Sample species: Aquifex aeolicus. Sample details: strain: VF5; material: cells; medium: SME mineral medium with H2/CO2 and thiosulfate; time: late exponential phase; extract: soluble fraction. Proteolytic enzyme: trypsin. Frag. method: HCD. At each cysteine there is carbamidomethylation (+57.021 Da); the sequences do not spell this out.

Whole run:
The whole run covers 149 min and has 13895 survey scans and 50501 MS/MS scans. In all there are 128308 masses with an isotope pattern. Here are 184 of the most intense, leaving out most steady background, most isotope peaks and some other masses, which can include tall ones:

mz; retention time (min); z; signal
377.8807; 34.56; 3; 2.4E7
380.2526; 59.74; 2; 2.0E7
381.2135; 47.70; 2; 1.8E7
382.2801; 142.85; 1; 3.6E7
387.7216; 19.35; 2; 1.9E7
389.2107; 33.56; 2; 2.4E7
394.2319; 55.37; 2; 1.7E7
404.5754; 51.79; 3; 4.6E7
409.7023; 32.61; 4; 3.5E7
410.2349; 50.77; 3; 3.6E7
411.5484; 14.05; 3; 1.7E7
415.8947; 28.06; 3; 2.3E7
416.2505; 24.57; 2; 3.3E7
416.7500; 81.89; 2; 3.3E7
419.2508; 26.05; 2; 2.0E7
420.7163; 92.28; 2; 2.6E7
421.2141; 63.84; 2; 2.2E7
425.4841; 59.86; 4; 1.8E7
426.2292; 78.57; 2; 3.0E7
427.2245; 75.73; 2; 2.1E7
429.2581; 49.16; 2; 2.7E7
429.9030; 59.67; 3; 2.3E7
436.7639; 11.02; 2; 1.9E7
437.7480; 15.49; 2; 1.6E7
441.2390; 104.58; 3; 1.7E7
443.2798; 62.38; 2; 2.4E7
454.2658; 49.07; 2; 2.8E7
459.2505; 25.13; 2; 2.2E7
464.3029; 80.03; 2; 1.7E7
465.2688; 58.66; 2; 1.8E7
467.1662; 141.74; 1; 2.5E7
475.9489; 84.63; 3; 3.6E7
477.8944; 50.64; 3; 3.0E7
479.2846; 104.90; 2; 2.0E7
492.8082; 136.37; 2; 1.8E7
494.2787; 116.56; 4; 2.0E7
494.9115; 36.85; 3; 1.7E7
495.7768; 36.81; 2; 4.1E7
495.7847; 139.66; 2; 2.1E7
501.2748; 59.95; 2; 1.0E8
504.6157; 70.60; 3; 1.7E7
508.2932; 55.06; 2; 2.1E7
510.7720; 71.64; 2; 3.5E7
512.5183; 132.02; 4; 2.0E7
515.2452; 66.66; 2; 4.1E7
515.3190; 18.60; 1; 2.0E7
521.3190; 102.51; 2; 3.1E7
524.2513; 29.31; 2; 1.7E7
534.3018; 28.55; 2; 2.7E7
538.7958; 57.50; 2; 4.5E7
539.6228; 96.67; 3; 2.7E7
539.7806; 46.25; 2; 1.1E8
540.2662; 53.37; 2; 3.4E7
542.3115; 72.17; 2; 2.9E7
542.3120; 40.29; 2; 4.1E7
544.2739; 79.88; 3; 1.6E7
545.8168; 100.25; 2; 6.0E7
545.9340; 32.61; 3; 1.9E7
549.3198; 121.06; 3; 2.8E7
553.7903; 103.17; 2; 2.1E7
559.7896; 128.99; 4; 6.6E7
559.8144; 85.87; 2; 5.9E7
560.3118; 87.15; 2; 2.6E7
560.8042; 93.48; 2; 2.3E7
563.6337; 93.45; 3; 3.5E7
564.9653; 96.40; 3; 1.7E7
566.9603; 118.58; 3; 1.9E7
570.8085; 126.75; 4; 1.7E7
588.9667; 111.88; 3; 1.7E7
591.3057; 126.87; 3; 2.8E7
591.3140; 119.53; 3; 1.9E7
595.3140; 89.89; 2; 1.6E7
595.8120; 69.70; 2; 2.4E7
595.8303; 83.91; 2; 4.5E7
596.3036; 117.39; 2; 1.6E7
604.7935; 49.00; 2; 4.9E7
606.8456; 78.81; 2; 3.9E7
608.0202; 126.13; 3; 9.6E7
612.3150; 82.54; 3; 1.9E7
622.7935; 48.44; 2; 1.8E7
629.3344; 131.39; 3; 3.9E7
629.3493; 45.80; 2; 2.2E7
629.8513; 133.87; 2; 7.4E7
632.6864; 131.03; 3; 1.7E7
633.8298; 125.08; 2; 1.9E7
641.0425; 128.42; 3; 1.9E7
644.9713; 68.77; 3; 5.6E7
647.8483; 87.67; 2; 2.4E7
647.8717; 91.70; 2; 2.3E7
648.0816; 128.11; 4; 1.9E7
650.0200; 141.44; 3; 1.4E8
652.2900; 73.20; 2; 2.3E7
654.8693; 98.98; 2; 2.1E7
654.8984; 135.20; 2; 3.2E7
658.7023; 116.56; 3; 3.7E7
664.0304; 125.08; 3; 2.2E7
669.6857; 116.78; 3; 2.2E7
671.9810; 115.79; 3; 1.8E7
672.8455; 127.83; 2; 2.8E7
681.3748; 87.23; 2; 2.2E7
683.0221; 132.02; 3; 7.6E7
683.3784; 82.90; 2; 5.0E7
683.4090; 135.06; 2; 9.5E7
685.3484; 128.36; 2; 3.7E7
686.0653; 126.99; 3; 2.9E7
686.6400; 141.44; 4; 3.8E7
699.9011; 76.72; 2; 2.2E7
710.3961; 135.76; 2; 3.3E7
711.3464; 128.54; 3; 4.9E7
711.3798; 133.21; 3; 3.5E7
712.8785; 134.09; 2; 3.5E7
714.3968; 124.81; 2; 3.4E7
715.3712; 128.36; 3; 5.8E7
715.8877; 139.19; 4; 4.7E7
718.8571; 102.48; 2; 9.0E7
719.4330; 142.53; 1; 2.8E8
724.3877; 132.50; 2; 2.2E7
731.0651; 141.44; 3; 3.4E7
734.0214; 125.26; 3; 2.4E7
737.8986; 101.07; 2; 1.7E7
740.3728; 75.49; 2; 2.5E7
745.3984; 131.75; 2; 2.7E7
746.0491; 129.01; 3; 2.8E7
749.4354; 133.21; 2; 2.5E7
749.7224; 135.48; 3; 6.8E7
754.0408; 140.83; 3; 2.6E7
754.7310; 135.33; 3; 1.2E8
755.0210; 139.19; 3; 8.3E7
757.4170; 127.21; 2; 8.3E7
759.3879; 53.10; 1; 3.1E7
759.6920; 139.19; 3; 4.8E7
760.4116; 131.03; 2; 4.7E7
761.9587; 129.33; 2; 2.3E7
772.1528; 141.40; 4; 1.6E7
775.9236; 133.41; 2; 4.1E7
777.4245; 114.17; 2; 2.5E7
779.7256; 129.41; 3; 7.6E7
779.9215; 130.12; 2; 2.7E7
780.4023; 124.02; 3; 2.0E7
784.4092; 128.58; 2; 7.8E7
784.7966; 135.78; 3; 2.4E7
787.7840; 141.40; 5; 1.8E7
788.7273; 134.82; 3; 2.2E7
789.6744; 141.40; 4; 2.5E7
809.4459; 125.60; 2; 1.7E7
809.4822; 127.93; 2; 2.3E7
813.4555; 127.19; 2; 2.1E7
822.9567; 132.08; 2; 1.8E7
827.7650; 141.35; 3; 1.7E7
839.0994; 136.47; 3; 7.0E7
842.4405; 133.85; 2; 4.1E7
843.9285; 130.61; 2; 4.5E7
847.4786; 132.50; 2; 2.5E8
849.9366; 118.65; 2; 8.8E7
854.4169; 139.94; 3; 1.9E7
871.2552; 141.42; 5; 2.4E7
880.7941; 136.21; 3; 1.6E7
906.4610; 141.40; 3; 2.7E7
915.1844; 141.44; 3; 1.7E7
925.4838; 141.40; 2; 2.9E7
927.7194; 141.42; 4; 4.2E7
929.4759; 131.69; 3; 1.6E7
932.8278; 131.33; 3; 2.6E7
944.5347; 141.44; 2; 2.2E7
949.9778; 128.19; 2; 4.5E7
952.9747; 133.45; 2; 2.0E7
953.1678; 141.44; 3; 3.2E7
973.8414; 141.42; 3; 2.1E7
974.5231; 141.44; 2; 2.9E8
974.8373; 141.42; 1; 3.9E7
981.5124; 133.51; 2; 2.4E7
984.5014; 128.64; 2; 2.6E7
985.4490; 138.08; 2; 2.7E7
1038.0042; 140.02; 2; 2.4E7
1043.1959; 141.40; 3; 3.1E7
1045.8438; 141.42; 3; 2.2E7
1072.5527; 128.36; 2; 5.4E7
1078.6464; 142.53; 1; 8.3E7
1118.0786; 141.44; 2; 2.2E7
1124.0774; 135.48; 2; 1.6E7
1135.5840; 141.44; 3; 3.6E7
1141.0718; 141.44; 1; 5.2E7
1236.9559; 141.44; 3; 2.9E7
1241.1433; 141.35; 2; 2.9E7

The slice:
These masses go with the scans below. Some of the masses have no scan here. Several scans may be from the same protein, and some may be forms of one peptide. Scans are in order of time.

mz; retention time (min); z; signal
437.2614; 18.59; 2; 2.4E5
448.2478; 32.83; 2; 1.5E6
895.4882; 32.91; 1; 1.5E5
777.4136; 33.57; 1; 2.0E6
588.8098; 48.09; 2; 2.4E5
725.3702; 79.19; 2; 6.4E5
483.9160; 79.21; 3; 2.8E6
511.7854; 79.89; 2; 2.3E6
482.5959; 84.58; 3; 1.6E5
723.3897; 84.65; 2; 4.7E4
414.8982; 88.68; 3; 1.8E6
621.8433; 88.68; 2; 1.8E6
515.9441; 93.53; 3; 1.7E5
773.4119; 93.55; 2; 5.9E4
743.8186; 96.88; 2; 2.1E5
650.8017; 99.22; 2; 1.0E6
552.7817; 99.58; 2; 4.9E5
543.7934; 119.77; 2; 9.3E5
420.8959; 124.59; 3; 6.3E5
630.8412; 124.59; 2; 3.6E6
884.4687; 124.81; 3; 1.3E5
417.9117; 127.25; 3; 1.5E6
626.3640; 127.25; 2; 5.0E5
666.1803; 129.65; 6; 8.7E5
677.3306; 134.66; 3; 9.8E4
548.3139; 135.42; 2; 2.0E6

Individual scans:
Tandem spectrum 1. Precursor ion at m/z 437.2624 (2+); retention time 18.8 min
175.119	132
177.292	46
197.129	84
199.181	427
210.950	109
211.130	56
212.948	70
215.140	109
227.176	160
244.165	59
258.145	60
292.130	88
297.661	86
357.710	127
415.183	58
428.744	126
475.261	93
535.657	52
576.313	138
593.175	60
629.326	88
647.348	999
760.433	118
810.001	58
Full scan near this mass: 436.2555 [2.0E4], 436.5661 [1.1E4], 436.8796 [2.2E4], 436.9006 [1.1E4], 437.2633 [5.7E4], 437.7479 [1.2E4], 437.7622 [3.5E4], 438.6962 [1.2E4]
Fragment ions: {"175.119": "y1", "199.181": "a2", "227.176": "b2", "428.744": "precursor-NH3++", "475.261": "y4", "576.313": "y5", "647.348": "y6", "760.433": "y7"}
Putative IDs: {"IIATATQR": "firm, 99%"}
From: Ribonuclease Y (rny, O67622)

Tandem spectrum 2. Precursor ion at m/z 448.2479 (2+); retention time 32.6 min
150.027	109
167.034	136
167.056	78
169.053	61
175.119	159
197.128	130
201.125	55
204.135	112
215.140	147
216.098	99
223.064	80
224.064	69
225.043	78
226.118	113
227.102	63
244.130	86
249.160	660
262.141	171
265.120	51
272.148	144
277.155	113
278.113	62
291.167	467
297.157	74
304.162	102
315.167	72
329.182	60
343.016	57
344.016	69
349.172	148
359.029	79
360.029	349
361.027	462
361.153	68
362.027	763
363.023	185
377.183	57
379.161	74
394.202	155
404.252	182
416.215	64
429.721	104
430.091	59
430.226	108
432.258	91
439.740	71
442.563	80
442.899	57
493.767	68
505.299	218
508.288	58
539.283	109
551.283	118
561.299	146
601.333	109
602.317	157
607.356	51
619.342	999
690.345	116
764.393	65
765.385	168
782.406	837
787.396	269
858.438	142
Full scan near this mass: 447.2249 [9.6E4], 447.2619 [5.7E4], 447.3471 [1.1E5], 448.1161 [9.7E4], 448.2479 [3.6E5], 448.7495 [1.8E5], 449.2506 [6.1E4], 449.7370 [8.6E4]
Fragment ions: {"204.135": "y2", "249.160": "a2", "277.155": "b2", "291.167": "y3", "329.182": "int. NTL", "361.153": "int. YNT-H2O", "379.161": "int. YNT", "404.252": "y4", "416.215": "int. NTLS", "439.740": "precursor-NH3++", "505.299": "y5", "601.333": "y6-H2O", "602.317": "y6-NH3", "619.342": "y6", "764.393": "y7-H2O", "765.385": "y7-NH3", "782.406": "y7"}
Putative IDs: {"IYNTLSGK": "firm, 99%"}
From: Cysteine--tRNA ligase (cysS, O67163)

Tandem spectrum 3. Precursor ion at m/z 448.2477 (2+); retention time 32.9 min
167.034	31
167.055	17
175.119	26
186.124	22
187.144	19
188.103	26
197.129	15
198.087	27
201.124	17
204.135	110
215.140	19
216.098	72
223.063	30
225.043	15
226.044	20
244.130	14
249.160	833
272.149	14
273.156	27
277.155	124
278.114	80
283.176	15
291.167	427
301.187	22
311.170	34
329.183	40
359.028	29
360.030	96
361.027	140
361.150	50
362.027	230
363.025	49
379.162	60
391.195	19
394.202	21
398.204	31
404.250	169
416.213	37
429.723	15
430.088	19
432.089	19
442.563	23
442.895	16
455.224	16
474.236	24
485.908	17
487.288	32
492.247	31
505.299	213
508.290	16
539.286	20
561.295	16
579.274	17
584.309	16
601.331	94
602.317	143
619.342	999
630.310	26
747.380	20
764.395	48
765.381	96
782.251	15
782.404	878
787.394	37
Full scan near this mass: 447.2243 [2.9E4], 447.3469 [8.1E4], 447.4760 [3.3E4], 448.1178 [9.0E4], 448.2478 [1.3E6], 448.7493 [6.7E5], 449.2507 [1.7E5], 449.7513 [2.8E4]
Same precursor as scan 2 and at about the same time. Recurring here: scan 2's b2, y2, y3, y4, y5, y6 and y7.
Fragment ions: {"186.124": "y2-H2O", "187.144": "int. TL-CO", "188.103": "int. NT-CO", "197.129": "int. TL-H2O", "198.087": "int. NT-H2O", "201.124": "int. LS", "204.135": "y2", "215.140": "int. TL", "216.098": "int. NT", "249.160": "a2", "273.156": "y3-H2O", "277.155": "b2", "278.114": "int. YN", "291.167": "y3", "311.170": "int. NTL-H2O", "329.183": "int. NTL", "361.150": "int. YNT-H2O", "379.162": "int. YNT", "391.195": "b3", "404.250": "y4", "416.213": "int. NTLS", "474.236": "b4-H2O", "487.288": "y5-H2O", "492.247": "b4", "505.299": "y5", "601.331": "y6-H2O", "602.317": "y6-NH3", "619.342": "y6", "764.395": "y7-H2O", "765.381": "y7-NH3", "782.404": "y7"}
Putative IDs: {"IYNTLSGK": "firm, 99%"}
From: Cysteine--tRNA ligase (cysS, O67163)

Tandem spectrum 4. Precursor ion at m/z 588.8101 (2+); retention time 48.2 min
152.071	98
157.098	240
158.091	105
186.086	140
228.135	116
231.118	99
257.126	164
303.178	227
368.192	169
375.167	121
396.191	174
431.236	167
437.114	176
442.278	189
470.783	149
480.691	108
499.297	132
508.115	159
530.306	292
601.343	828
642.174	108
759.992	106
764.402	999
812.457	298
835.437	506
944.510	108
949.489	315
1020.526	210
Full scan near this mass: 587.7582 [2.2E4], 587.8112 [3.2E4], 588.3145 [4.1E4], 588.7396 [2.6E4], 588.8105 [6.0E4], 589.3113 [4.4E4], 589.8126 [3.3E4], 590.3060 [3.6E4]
Fragment ions: {"157.098": "b2", "158.091": "y1-NH3", "186.086": "int. AN", "228.135": "b3", "257.126": "int. ANA", "303.178": "y3", "396.191": "b5-NH3", "431.236": "y4", "530.306": "y5", "601.343": "y6", "764.402": "y7", "835.437": "y8", "949.489": "y9", "1020.526": "y10"}
Putative IDs: {"GVANAYAVQAGR": "firm, 99%"}
From: Ribonuclease Y (rny, O67622)

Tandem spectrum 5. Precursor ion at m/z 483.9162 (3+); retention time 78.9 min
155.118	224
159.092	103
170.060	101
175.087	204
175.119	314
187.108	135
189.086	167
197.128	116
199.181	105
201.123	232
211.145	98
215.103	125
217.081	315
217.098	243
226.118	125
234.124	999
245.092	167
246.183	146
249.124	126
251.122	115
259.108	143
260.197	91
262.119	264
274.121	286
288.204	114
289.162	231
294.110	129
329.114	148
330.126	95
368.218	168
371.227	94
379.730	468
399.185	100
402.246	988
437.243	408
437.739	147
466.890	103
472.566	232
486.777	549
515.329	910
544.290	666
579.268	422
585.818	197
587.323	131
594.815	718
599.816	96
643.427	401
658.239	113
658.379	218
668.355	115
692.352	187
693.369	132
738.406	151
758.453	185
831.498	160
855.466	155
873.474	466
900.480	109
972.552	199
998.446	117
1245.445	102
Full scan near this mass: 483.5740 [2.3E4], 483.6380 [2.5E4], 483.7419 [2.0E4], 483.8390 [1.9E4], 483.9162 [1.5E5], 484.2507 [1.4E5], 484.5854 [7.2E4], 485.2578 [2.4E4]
Fragment ions: {"175.119": "y1", "187.108": "int. DV-CO", "189.086": "int. TD-CO", "215.103": "int. DV", "217.081": "int. TD", "234.124": "a2", "245.092": "b2-NH3", "249.124": "int. FT", "262.119": "b2", "289.162": "y2", "379.730": "y6++", "402.246": "y3", "437.243": "y7++", "486.777": "y8++", "515.329": "y4", "544.290": "y9++", "594.815": "y10++", "643.427": "y5", "668.355": "y11++", "758.453": "y6", "855.466": "y7-H2O", "873.474": "y7", "972.552": "y8"}
Putative IDs: {"NFTDVDDKIINR": "firm, 99%"}
From: Cysteine--tRNA ligase (cysS, O67163)

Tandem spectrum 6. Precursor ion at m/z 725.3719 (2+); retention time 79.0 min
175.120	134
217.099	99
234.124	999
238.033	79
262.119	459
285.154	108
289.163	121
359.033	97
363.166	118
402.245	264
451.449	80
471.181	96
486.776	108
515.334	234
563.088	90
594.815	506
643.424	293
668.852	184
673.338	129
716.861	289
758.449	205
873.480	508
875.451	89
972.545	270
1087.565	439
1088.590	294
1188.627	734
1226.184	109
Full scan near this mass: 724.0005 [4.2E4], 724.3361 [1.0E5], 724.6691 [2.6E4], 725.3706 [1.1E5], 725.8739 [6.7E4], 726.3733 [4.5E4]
The same neutral mass as scan 5, at another charge and at about the same time. The peaks in common include that scan's y3, y4, y5, y6, y7, y8, y8++ and y10++.
Fragment ions: {"175.120": "y1", "234.124": "a2", "262.119": "b2", "289.163": "y2", "363.166": "b3", "402.245": "y3", "486.776": "y8++", "515.334": "y4", "594.815": "y10++", "643.424": "y5", "716.861": "precursor-NH3++", "758.449": "y6", "873.480": "y7", "972.545": "y8", "1087.565": "y9", "1188.627": "y10"}
Putative IDs: {"NFTDVDDKIINR": "firm, 99%"}
From: Cysteine--tRNA ligase (cysS, O67163)

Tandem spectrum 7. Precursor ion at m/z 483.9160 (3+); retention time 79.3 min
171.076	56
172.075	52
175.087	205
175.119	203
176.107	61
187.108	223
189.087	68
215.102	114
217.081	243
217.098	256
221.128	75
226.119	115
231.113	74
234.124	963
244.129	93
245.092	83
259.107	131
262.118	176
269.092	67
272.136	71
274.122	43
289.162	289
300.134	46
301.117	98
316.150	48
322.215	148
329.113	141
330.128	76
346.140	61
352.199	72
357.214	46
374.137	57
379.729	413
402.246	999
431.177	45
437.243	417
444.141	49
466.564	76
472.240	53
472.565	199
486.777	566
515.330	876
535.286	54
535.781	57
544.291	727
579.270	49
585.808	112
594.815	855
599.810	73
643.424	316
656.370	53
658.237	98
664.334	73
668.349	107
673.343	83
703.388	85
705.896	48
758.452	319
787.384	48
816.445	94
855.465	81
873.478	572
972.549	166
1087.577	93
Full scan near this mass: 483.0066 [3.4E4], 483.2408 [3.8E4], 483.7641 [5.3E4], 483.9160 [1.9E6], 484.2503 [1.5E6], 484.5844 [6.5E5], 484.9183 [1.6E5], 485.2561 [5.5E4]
The same precursor as scan 5 and at about the same time. The peaks in common include scan 5's y6++, y7, y7++, y8, y8++, y9++, y10++ and y11++.
Fragment ions: {"175.119": "y1", "187.108": "int. DV-CO", "189.087": "int. TD-CO", "215.102": "int. DV", "217.081": "int. TD", "234.124": "a2", "244.129": "int. DK", "245.092": "b2-NH3", "262.118": "b2", "272.136": "y2-NH3", "289.162": "y2", "316.150": "int. TDV", "322.215": "y5++", "330.128": "int. DVD", "346.140": "b3-NH3", "357.214": "int. DKI", "379.729": "y6++", "402.246": "y3", "431.177": "int. TDVD", "437.243": "y7++", "472.240": "int. DDKI", "486.777": "y8++", "515.330": "y4", "535.286": "y9-H2O++", "535.781": "y9-NH3++", "544.291": "y9++", "585.808": "y10-H2O++", "594.815": "y10++", "643.424": "y5", "668.349": "y11++", "758.452": "y6", "855.465": "y7-H2O", "873.478": "y7", "972.549": "y8", "1087.577": "y9"}
Putative IDs: {"NFTDVDDKIINR": "firm, 99%"}
From: Cysteine--tRNA ligase (cysS, O67163)

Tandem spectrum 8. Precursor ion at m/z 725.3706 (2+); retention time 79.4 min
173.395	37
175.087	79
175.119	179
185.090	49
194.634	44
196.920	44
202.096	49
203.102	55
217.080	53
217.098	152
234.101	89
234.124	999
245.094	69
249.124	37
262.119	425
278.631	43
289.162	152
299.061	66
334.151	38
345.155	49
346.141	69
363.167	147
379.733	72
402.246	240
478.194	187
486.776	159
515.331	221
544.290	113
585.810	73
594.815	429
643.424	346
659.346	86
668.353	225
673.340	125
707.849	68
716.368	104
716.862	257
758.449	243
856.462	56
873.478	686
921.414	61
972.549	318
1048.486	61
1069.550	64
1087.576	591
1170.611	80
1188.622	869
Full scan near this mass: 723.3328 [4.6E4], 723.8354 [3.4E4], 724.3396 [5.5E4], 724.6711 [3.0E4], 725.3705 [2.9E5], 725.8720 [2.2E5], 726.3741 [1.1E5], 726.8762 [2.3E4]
The same neutral mass as scan 5, in a different charge state and at about the same time. Recurring here: scan 5's y6, y6++, y7, y8, y8++, y9++, y10++ and y11++.
Fragment ions: {"175.119": "y1", "217.080": "int. TD", "234.124": "a2", "245.094": "b2-NH3", "249.124": "int. FT", "262.119": "b2", "289.162": "y2", "345.155": "b3-H2O", "346.141": "b3-NH3", "363.167": "b3", "379.733": "y6++", "402.246": "y3", "478.194": "b4", "486.776": "y8++", "515.331": "y4", "544.290": "y9++", "585.810": "y10-H2O++", "594.815": "y10++", "643.424": "y5", "659.346": "y11-H2O++", "668.353": "y11++", "716.368": "precursor-H2O++", "716.862": "precursor-NH3++", "758.449": "y6", "873.478": "y7", "972.549": "y8", "1048.486": "b9", "1087.576": "y9", "1170.611": "y10-H2O", "1188.622": "y10"}
Putative IDs: {"NFTDVDDKIINR": "firm, 99%"}
From: Cysteine--tRNA ligase (cysS, O67163)

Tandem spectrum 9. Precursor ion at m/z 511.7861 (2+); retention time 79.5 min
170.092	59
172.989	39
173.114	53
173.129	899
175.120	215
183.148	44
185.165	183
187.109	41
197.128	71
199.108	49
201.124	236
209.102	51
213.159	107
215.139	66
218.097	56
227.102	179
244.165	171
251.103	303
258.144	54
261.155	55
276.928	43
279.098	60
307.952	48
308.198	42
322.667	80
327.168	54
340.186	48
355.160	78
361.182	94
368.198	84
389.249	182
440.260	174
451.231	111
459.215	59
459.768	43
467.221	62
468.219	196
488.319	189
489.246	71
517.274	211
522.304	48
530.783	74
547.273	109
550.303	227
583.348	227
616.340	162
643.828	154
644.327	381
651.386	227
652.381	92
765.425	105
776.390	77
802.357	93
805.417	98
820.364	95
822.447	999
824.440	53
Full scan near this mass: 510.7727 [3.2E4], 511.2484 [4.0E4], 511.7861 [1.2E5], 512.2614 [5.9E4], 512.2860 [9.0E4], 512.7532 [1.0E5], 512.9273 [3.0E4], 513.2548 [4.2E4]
Fragment ions: {"173.129": "a2", "175.120": "y1", "197.128": "int. TL-H2O", "201.124": "b2", "215.139": "int. TL", "258.144": "b3", "355.160": "b4-NH3", "389.249": "y3", "488.319": "y4", "651.386": "y5", "765.425": "y6", "805.417": "y7-NH3", "822.447": "y7"}
Putative IDs: {"SLGNYVTLR": "firm, 99%"}
From: Cysteine--tRNA ligase (cysS, O67163)
Likely co-fragmented peptide: FHEGYSVVVGVGER (3+), giving y3 361.182, y5 517.274, y6 616.340, b7 820.364

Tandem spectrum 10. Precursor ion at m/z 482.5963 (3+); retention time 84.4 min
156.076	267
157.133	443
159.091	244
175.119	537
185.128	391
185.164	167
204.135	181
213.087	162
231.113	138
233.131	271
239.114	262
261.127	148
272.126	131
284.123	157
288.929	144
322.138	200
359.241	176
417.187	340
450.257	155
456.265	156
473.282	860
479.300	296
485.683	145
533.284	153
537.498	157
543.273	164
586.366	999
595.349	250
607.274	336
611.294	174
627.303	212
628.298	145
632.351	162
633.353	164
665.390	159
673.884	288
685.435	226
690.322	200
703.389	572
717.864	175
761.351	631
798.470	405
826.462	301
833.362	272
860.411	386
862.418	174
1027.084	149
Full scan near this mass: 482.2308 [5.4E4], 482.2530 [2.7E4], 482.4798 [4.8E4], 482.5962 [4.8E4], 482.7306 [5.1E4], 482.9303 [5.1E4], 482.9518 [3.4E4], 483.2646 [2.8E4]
Fragment ions: {"175.119": "y1", "284.123": "int. GEP", "359.241": "y3", "473.282": "y4", "586.366": "y5", "685.435": "y6", "761.351": "b7", "860.411": "b8"}
Putative IDs: {"KYGEPDAVINAIR": "firm, 99%"}
From: Ribonuclease Y (rny, O67622)

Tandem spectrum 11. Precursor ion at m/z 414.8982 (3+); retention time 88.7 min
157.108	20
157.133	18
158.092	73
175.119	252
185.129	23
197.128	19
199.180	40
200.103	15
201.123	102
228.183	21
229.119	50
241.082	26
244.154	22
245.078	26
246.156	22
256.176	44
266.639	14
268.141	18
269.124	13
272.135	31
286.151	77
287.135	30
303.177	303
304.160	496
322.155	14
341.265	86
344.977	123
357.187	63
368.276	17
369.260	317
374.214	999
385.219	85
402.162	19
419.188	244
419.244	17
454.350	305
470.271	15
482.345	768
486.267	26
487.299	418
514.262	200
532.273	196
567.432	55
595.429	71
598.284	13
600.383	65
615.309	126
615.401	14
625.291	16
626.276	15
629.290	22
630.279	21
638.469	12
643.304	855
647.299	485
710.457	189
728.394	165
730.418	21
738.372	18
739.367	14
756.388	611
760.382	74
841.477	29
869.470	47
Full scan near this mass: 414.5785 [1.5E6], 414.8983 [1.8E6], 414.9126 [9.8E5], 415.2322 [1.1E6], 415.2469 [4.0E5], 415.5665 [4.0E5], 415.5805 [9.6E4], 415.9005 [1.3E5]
Fragment ions: {"157.108": "y1-H2O", "157.133": "int. IA-CO", "158.092": "y1-NH3", "175.119": "y1", "185.129": "int. IA", "200.103": "int. AGA", "201.123": "int. DI-CO", "229.119": "int. DI", "244.154": "y5++", "246.156": "y2", "272.135": "b2", "286.151": "y3-NH3", "303.177": "y3", "322.155": "b5++", "357.187": "y4-NH3", "374.214": "y4", "385.219": "b3", "470.271": "y5-NH3", "486.267": "a4", "487.299": "y5", "514.262": "b4", "600.383": "y6", "615.309": "a5", "625.291": "b5-H2O", "626.276": "b5-NH3", "643.304": "b5", "728.394": "a6", "738.372": "b6-H2O", "739.367": "b6-NH3", "756.388": "b6", "841.477": "a7", "869.470": "b7"}
Putative IDs: {"RDIEELIAGAR": "firm, 99%"}
From: Cysteine--tRNA ligase (cysS, O67163)
Likely co-fragmented peptide: RVLIIDIDER (3+), giving b2 256.176, y2 304.160, b3 369.260, y3 419.188, b4 482.345, y4 532.273, b5 595.429, y5 647.299, b6 710.457, y6 760.382

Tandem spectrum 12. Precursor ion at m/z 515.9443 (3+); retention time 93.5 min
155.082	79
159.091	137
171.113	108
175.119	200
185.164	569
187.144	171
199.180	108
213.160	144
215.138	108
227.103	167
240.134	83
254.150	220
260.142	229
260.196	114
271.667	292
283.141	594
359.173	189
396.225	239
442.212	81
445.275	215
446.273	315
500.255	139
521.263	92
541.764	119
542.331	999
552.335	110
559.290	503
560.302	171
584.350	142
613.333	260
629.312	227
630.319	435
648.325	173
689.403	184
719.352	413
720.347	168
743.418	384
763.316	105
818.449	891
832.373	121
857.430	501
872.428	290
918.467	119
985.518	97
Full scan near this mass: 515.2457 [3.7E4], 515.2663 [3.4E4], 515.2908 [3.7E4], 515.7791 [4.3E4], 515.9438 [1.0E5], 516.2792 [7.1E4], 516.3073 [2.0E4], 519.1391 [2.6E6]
Fragment ions: {"260.196": "y2", "271.667": "y5++", "283.141": "int. PGQ", "396.225": "int. PGQI", "445.275": "y4", "542.331": "y5", "629.312": "b5", "689.403": "y6", "857.430": "b7"}
Putative IDs: {"KIEEELDFPGQIK": "good, 90%"}
From: Ribonuclease Y (rny, O67622)

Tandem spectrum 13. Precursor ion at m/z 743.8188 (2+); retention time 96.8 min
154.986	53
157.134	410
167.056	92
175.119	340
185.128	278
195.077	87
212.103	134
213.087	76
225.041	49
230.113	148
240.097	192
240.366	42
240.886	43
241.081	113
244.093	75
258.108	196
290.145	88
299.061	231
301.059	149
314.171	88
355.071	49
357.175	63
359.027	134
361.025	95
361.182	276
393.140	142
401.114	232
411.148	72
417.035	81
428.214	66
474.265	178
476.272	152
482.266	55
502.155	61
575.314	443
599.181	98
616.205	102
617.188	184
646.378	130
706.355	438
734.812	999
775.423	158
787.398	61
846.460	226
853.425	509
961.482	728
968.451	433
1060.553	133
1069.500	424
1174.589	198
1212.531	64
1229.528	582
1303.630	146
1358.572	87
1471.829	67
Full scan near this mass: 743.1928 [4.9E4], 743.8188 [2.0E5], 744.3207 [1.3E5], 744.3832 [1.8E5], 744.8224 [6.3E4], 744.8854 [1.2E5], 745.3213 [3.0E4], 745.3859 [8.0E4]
Fragment ions: {"157.134": "int. IA-CO", "175.119": "y1", "185.128": "int. IA", "230.113": "a2", "240.097": "b2-H2O", "241.081": "b2-NH3", "258.108": "b2", "290.145": "y2", "361.182": "y3", "401.114": "b3-NH3", "474.265": "y4", "502.155": "b4-NH3", "575.314": "y5", "616.205": "b5-H2O", "617.188": "b5-NH3", "706.355": "y6", "734.812": "precursor-H2O++", "853.425": "y7", "968.451": "y8", "1069.500": "y9", "1229.528": "y10", "1358.572": "y11"}
Putative IDs: {"QECTDFMTIADR": "firm, 99%"}
From: Cysteine--tRNA ligase (cysS, O67163)

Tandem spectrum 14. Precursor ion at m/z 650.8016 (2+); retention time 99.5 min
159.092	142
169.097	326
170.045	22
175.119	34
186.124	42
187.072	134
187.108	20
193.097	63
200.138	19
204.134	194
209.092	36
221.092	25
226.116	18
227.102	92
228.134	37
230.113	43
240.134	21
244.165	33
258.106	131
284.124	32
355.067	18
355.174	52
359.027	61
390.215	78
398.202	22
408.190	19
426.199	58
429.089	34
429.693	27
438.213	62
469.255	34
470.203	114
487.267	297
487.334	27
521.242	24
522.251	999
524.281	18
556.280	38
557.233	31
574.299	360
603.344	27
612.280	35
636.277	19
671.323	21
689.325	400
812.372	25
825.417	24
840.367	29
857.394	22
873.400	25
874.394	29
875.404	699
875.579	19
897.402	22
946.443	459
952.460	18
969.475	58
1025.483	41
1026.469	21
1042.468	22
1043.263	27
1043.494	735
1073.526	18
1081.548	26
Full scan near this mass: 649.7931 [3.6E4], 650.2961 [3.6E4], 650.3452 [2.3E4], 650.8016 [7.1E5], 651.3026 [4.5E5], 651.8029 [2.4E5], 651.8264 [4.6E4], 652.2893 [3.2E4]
Fragment ions: {"159.092": "imm. W", "169.097": "int. PA", "186.124": "y2-H2O", "187.072": "int. GE", "187.108": "y2-NH3", "204.134": "y2", "209.092": "int. EP-H2O", "227.102": "int. EP", "230.113": "a3", "258.106": "b3", "284.124": "int. GEP", "355.174": "int. PAW", "390.215": "y3", "398.202": "a5", "408.190": "b5-H2O", "426.199": "b5", "429.693": "y7-NH3++", "469.255": "y4-H2O", "470.203": "int. PAWD", "487.267": "y4", "522.251": "y9++", "557.233": "int. PAWDS", "574.299": "y5", "612.280": "b6", "689.325": "y6", "857.394": "y7-H2O", "875.404": "y7", "946.443": "y8", "1025.483": "y9-H2O", "1026.469": "y9-NH3", "1043.494": "y9"}
Putative IDs: {"AGEPAWDSPWGK": "firm, 99%"}
From: Cysteine--tRNA ligase (cysS, O67163)

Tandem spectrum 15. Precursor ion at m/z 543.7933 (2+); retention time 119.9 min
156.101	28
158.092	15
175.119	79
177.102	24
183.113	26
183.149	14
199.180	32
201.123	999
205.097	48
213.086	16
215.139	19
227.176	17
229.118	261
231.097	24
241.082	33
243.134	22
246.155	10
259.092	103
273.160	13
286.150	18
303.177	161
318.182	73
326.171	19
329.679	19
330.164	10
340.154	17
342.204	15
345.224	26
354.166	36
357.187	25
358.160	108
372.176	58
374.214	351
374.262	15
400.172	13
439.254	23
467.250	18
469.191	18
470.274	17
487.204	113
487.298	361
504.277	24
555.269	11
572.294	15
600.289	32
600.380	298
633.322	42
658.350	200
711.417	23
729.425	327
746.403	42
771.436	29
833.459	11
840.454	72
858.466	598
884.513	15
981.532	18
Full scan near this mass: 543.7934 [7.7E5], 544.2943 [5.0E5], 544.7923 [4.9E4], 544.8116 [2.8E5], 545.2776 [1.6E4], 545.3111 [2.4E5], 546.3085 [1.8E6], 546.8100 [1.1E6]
Against scan 11, the neutral mass is about 156.10 Da lighter. The peaks in common include that scan's y1, y2, y3, y4, y5 and y6. Shifted by that mass: scan 11's b3 to 229.118 (b2 here), b4 to 358.160 (b3 here), b5 to 487.204 (b4 here), b6 to 600.289 (b5 here).
Fragment ions: {"158.092": "y1-NH3", "175.119": "y1", "199.180": "int. LI-CO", "201.123": "a2", "215.139": "int. IE-CO", "227.176": "int. LI", "229.118": "b2", "231.097": "int. EE-CO", "241.082": "int. EE-H2O", "243.134": "int. IE", "246.155": "y2", "259.092": "int. EE", "286.150": "y3-NH3", "303.177": "y3", "330.164": "a3", "340.154": "b3-H2O", "354.166": "int. IEE-H2O", "357.187": "y4-NH3", "358.160": "b3", "372.176": "int. IEE", "374.214": "y4", "469.191": "b4-H2O", "470.274": "y5-NH3", "487.204": "b4", "487.298": "y5", "572.294": "a5", "600.289": "b5", "600.380": "y6", "711.417": "y7-H2O", "729.425": "y7", "840.454": "y8-H2O", "858.466": "y8"}
Putative IDs: {"DIEELIAGAR": "firm, 99%"}
From: Cysteine--tRNA ligase (cysS, O67163)

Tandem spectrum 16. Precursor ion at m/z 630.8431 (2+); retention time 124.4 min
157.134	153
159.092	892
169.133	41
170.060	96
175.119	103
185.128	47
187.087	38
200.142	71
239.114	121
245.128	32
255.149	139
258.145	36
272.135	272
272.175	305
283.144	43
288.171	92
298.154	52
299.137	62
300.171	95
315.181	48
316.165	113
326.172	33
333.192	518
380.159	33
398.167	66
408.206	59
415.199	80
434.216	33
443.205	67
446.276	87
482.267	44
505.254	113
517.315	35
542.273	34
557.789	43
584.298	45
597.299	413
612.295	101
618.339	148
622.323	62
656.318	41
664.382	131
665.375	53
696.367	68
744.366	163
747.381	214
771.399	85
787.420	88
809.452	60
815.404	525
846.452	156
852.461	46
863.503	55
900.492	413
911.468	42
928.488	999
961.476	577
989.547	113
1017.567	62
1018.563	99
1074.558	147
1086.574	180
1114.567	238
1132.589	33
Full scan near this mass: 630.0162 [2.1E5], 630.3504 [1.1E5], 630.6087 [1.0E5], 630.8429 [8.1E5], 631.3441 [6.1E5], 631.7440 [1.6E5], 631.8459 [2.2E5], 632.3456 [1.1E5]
Fragment ions: {"157.134": "int. AL-CO", "159.092": "imm. W", "185.128": "int. AL", "272.135": "b2", "272.175": "int. LW-CO", "300.171": "int. LW", "315.181": "y2-H2O", "316.165": "y2-NH3", "326.172": "int. DPL", "333.192": "y2", "408.206": "b7++", "446.276": "y3", "517.315": "y4", "557.789": "b9++", "597.299": "b5", "622.323": "precursor-NH3++", "664.382": "y5", "744.366": "b6", "815.404": "b7", "900.492": "a8", "911.468": "b8-NH3", "928.488": "b8", "989.547": "y8", "1086.574": "a9", "1114.567": "b9"}
Putative IDs: {"RDPLDFALWK": "firm, 99%"}
From: Cysteine--tRNA ligase (cysS, O67163)

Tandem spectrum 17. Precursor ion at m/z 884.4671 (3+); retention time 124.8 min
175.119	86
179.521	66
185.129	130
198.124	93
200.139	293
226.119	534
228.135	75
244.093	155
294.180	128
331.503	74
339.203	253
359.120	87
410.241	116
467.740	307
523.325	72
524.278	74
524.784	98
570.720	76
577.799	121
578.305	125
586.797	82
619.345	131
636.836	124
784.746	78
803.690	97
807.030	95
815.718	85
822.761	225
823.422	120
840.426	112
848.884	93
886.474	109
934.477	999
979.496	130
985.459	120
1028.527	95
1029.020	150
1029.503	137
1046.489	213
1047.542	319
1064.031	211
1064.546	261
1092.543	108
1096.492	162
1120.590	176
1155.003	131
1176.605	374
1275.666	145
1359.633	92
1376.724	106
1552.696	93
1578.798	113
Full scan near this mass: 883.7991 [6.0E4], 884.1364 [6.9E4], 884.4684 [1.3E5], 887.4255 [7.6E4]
Fragment ions: {"175.119": "y1", "185.129": "b2", "198.124": "int. PQ-CO", "226.119": "int. PQ", "244.093": "int. NE", "339.203": "int. PQI", "410.241": "b4", "467.740": "y8++", "523.325": "b5", "524.278": "y9++", "524.784": "y9++ iso1", "840.426": "y15++", "934.477": "y8", "1028.527": "y18++", "1029.020": "y18++ iso1", "1047.542": "y9", "1064.031": "y19++", "1120.590": "y20++", "1176.605": "y10", "1275.666": "y11", "1376.724": "y12", "1578.798": "y14"}
Putative IDs: {"LAPQIAVNYTTTTVELPSNEFKGR as its M+2 isotope": "good, 95%", "LAPQIAVN[Deamidated]YTTTTVELPSNEFKGR as its M+1 isotope": "speculative, 5%"}
Either deamidation, or the instrument picked a heavier isotope.
From: Ribonuclease Y (rny, O67622)

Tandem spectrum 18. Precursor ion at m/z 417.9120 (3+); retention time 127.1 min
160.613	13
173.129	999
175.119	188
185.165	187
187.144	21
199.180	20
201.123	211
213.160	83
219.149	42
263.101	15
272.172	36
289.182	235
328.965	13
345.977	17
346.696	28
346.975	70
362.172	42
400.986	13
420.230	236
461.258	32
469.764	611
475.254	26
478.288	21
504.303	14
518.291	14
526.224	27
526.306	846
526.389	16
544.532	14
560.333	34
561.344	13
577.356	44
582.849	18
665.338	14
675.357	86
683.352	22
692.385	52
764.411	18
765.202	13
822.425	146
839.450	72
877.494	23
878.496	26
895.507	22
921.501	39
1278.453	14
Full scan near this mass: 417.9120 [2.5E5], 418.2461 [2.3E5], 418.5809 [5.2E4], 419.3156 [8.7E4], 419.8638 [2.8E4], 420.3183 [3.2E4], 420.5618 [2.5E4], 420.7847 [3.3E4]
Fragment ions: {"173.129": "a2", "175.119": "y1", "185.165": "int. IV-CO", "201.123": "b2", "213.160": "int. IV", "263.101": "int. FD", "289.182": "y4++", "346.696": "y5++", "362.172": "int. VFD", "420.230": "y6++", "461.258": "y3-NH3", "469.764": "y7++", "475.254": "int. IVFD", "478.288": "y3", "526.306": "y8++", "577.356": "y4", "582.849": "y9++", "675.357": "y5-NH3", "692.385": "y5", "822.425": "y6-NH3", "839.450": "y6", "921.501": "b8"}
Putative IDs: {"SLIVFDVFRR": "firm, 99%"}
From: Cysteine--tRNA ligase (cysS, O67163)

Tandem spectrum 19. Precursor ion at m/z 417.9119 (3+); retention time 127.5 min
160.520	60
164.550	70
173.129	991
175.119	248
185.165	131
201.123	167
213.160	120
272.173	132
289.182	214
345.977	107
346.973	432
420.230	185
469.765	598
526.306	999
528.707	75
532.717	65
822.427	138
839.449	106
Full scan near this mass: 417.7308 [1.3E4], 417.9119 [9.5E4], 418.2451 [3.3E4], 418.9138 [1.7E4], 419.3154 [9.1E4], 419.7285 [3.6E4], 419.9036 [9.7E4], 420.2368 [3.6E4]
Same precursor as scan 18 and at about the same time. Recurring here: scan 18's b2, y1, y4++, y6, y6++, y7++ and y8++.
Fragment ions: {"173.129": "a2", "175.119": "y1", "185.165": "int. IV-CO", "201.123": "b2", "213.160": "int. IV", "289.182": "y4++", "420.230": "y6++", "469.765": "y7++", "526.306": "y8++", "822.427": "y6-NH3", "839.449": "y6"}
Putative IDs: {"SLIVFDVFRR": "firm, 99%"}
From: Cysteine--tRNA ligase (cysS, O67163)

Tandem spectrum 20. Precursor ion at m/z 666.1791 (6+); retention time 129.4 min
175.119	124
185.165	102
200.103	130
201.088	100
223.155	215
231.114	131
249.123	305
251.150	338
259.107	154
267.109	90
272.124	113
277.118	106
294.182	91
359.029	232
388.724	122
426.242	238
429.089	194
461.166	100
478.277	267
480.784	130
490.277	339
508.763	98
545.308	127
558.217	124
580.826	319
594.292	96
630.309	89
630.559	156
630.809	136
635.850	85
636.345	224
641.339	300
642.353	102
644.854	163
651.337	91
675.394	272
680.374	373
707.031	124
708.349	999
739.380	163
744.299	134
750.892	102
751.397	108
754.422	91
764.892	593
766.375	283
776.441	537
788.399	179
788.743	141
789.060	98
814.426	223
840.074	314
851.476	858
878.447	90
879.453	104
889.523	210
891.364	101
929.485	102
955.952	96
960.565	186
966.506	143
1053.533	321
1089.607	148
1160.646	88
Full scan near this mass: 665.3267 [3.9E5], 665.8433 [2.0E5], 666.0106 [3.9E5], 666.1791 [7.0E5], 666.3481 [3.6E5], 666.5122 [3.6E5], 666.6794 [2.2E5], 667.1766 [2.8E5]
Fragment ions: {"175.119": "y1", "200.103": "int. AQ", "201.088": "int. AE", "223.155": "a2", "251.150": "b2", "267.109": "int. HE", "272.124": "int. AEA", "388.724": "y7++", "480.784": "y9++", "490.277": "y4", "508.763": "b9++", "545.308": "y10++", "580.826": "y11++", "594.292": "b12++", "635.850": "y12-H2O++", "636.345": "y12-NH3++", "644.854": "y12++", "675.394": "y6", "680.374": "y13++", "707.031": "y19+++", "708.349": "b14++", "739.380": "y20+++", "764.892": "b15++", "766.375": "b7", "776.441": "y7", "788.399": "y21+++", "814.426": "b16++", "840.074": "b23+++", "879.453": "b8", "889.523": "y8", "960.565": "y9", "1089.607": "y10", "1160.646": "y11"}
Putative IDs: {"HLGETIDIHGGGLDLVFPHHENEIAQAEAITGKPFAR as its M+2 isotope": "firm, 98%"}
From: Cysteine--tRNA ligase (cysS, O67163)

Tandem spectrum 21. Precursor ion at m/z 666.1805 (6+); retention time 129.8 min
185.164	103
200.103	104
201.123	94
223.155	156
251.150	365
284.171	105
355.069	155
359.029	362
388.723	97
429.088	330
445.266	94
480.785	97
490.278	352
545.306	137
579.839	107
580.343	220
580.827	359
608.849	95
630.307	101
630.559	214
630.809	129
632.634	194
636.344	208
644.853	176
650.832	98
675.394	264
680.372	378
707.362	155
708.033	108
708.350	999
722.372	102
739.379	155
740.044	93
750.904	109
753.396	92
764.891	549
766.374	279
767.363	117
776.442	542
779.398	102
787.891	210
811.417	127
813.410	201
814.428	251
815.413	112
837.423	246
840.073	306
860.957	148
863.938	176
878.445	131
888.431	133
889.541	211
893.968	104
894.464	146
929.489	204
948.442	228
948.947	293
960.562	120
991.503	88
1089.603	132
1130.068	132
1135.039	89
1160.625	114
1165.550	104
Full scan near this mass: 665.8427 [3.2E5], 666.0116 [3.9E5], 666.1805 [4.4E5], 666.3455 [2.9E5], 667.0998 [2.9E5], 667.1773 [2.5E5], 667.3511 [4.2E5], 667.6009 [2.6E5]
Fragment ions: {"200.103": "int. AQ", "223.155": "a2", "251.150": "b2", "388.723": "y7++", "445.266": "y8++", "480.785": "y9++", "490.278": "y4", "545.306": "y10++", "580.827": "y11++", "636.344": "y12-NH3++", "644.853": "y12++", "650.832": "b13++", "675.394": "y6", "680.372": "y13++", "708.350": "b14++", "739.379": "y20+++", "764.891": "b15++", "766.374": "b7", "776.442": "y7", "814.428": "b16++", "840.073": "b23+++", "960.562": "y9", "991.503": "y18++", "1089.603": "y10"}
Putative IDs: {"HLGETIDIHGGGLDLVFPHHENEIAQAEAITGKPFAR as its M+2 isotope": "firm, 98%"}
From: Cysteine--tRNA ligase (cysS, O67163)

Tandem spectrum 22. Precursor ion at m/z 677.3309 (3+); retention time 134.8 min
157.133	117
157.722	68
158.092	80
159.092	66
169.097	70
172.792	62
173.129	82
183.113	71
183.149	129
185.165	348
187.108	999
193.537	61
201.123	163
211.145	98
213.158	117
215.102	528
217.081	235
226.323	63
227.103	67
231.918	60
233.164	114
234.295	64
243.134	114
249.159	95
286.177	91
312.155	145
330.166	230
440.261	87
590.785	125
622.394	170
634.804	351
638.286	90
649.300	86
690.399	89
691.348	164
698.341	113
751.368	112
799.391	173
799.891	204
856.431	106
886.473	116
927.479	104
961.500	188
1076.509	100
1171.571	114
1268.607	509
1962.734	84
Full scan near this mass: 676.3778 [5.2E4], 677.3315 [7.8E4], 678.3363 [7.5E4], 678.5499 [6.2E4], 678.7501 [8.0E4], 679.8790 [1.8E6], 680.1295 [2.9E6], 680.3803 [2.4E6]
Fragment ions: -
Putative IDs: unidentified

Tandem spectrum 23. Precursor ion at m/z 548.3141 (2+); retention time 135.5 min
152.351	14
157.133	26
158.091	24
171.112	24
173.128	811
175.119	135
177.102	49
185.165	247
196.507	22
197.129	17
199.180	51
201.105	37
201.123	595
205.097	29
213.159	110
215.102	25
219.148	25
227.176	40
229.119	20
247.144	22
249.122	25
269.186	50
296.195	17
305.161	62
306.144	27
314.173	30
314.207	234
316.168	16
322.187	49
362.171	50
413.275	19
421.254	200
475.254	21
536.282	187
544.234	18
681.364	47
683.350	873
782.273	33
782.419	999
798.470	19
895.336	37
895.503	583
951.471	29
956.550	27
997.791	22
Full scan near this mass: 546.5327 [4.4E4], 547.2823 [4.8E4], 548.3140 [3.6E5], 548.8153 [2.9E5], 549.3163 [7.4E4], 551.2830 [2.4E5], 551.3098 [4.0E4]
Against scan 19, the neutral mass is about 156.10 Da lighter. Shared peaks include scan 19's b2 and y1. Shifted by that mass: that scan's y6 to 683.350 (y5 here).
Fragment ions: {"158.091": "y1-NH3", "173.128": "a2", "175.119": "y1", "185.165": "int. IV-CO", "199.180": "int. LI-CO", "201.123": "b2", "213.159": "int. IV", "215.102": "int. DV", "219.148": "int. VF-CO", "227.176": "int. LI", "247.144": "int. VF", "296.195": "b3-H2O", "305.161": "y2-NH3", "314.207": "b3", "322.187": "y2", "362.171": "int. VFD", "413.275": "b4", "421.254": "y3", "475.254": "int. IVFD", "536.282": "y4", "683.350": "y5", "782.419": "y6", "895.503": "y7"}
Putative IDs: {"SLIVFDVFR": "firm, 99%"}
From: Cysteine--tRNA ligase (cysS, O67163)

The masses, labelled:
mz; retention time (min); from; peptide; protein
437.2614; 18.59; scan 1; IIATATQR; rny
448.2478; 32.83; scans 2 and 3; IYNTLSGK; cysS
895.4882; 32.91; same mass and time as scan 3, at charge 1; IYNTLSGK; cysS
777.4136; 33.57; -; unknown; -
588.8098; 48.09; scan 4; GVANAYAVQAGR; rny
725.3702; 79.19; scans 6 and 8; NFTDVDDKIINR; cysS
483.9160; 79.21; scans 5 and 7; NFTDVDDKIINR; cysS
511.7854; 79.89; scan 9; SLGNYVTLR; cysS
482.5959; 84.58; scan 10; KYGEPDAVINAIR; rny
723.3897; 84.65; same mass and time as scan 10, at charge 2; KYGEPDAVINAIR; rny
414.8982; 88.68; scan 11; RDIEELIAGAR; cysS
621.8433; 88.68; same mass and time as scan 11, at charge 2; RDIEELIAGAR; cysS
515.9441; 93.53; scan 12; KIEEELDFPGQIK; rny
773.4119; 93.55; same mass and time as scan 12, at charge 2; KIEEELDFPGQIK; rny
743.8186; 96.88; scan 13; QECTDFMTIADR; cysS
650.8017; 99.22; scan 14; AGEPAWDSPWGK; cysS
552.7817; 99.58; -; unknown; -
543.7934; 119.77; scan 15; DIEELIAGAR; cysS
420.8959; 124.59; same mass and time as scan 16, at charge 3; RDPLDFALWK; cysS
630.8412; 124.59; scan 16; RDPLDFALWK; cysS
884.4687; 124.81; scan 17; LAPQIAVNYTTTTVELPSNEFKGR as its M+2 isotope; rny
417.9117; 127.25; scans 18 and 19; SLIVFDVFRR; cysS
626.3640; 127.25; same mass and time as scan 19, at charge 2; SLIVFDVFRR; cysS
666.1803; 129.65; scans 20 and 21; HLGETIDIHGGGLDLVFPHHENEIAQAEAITGKPFAR as its M+2 isotope; cysS
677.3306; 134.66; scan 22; unknown; -
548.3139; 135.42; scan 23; SLIVFDVFR; cysS

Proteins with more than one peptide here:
- Scans 1, 4, 10, 12 and 17: 5 peptides of Ribonuclease Y (rny, O67622). These scans cover residues 231-262, 430-442, 495-506 and 532-544 of its 558 residues.
- Scans 2, 3, 5, 6, 7, 8, 9, 11, 13, 14, 15, 16, 18, 19, 20, 21 and 23: 11 peptides of Cysteine--tRNA ligase (cysS, O67163). These scans cover residues 5-12, 44-53, 67-78, 81-92, 158-168, 176-185, 189-200, 216-252 and 270-278 of its 495 residues.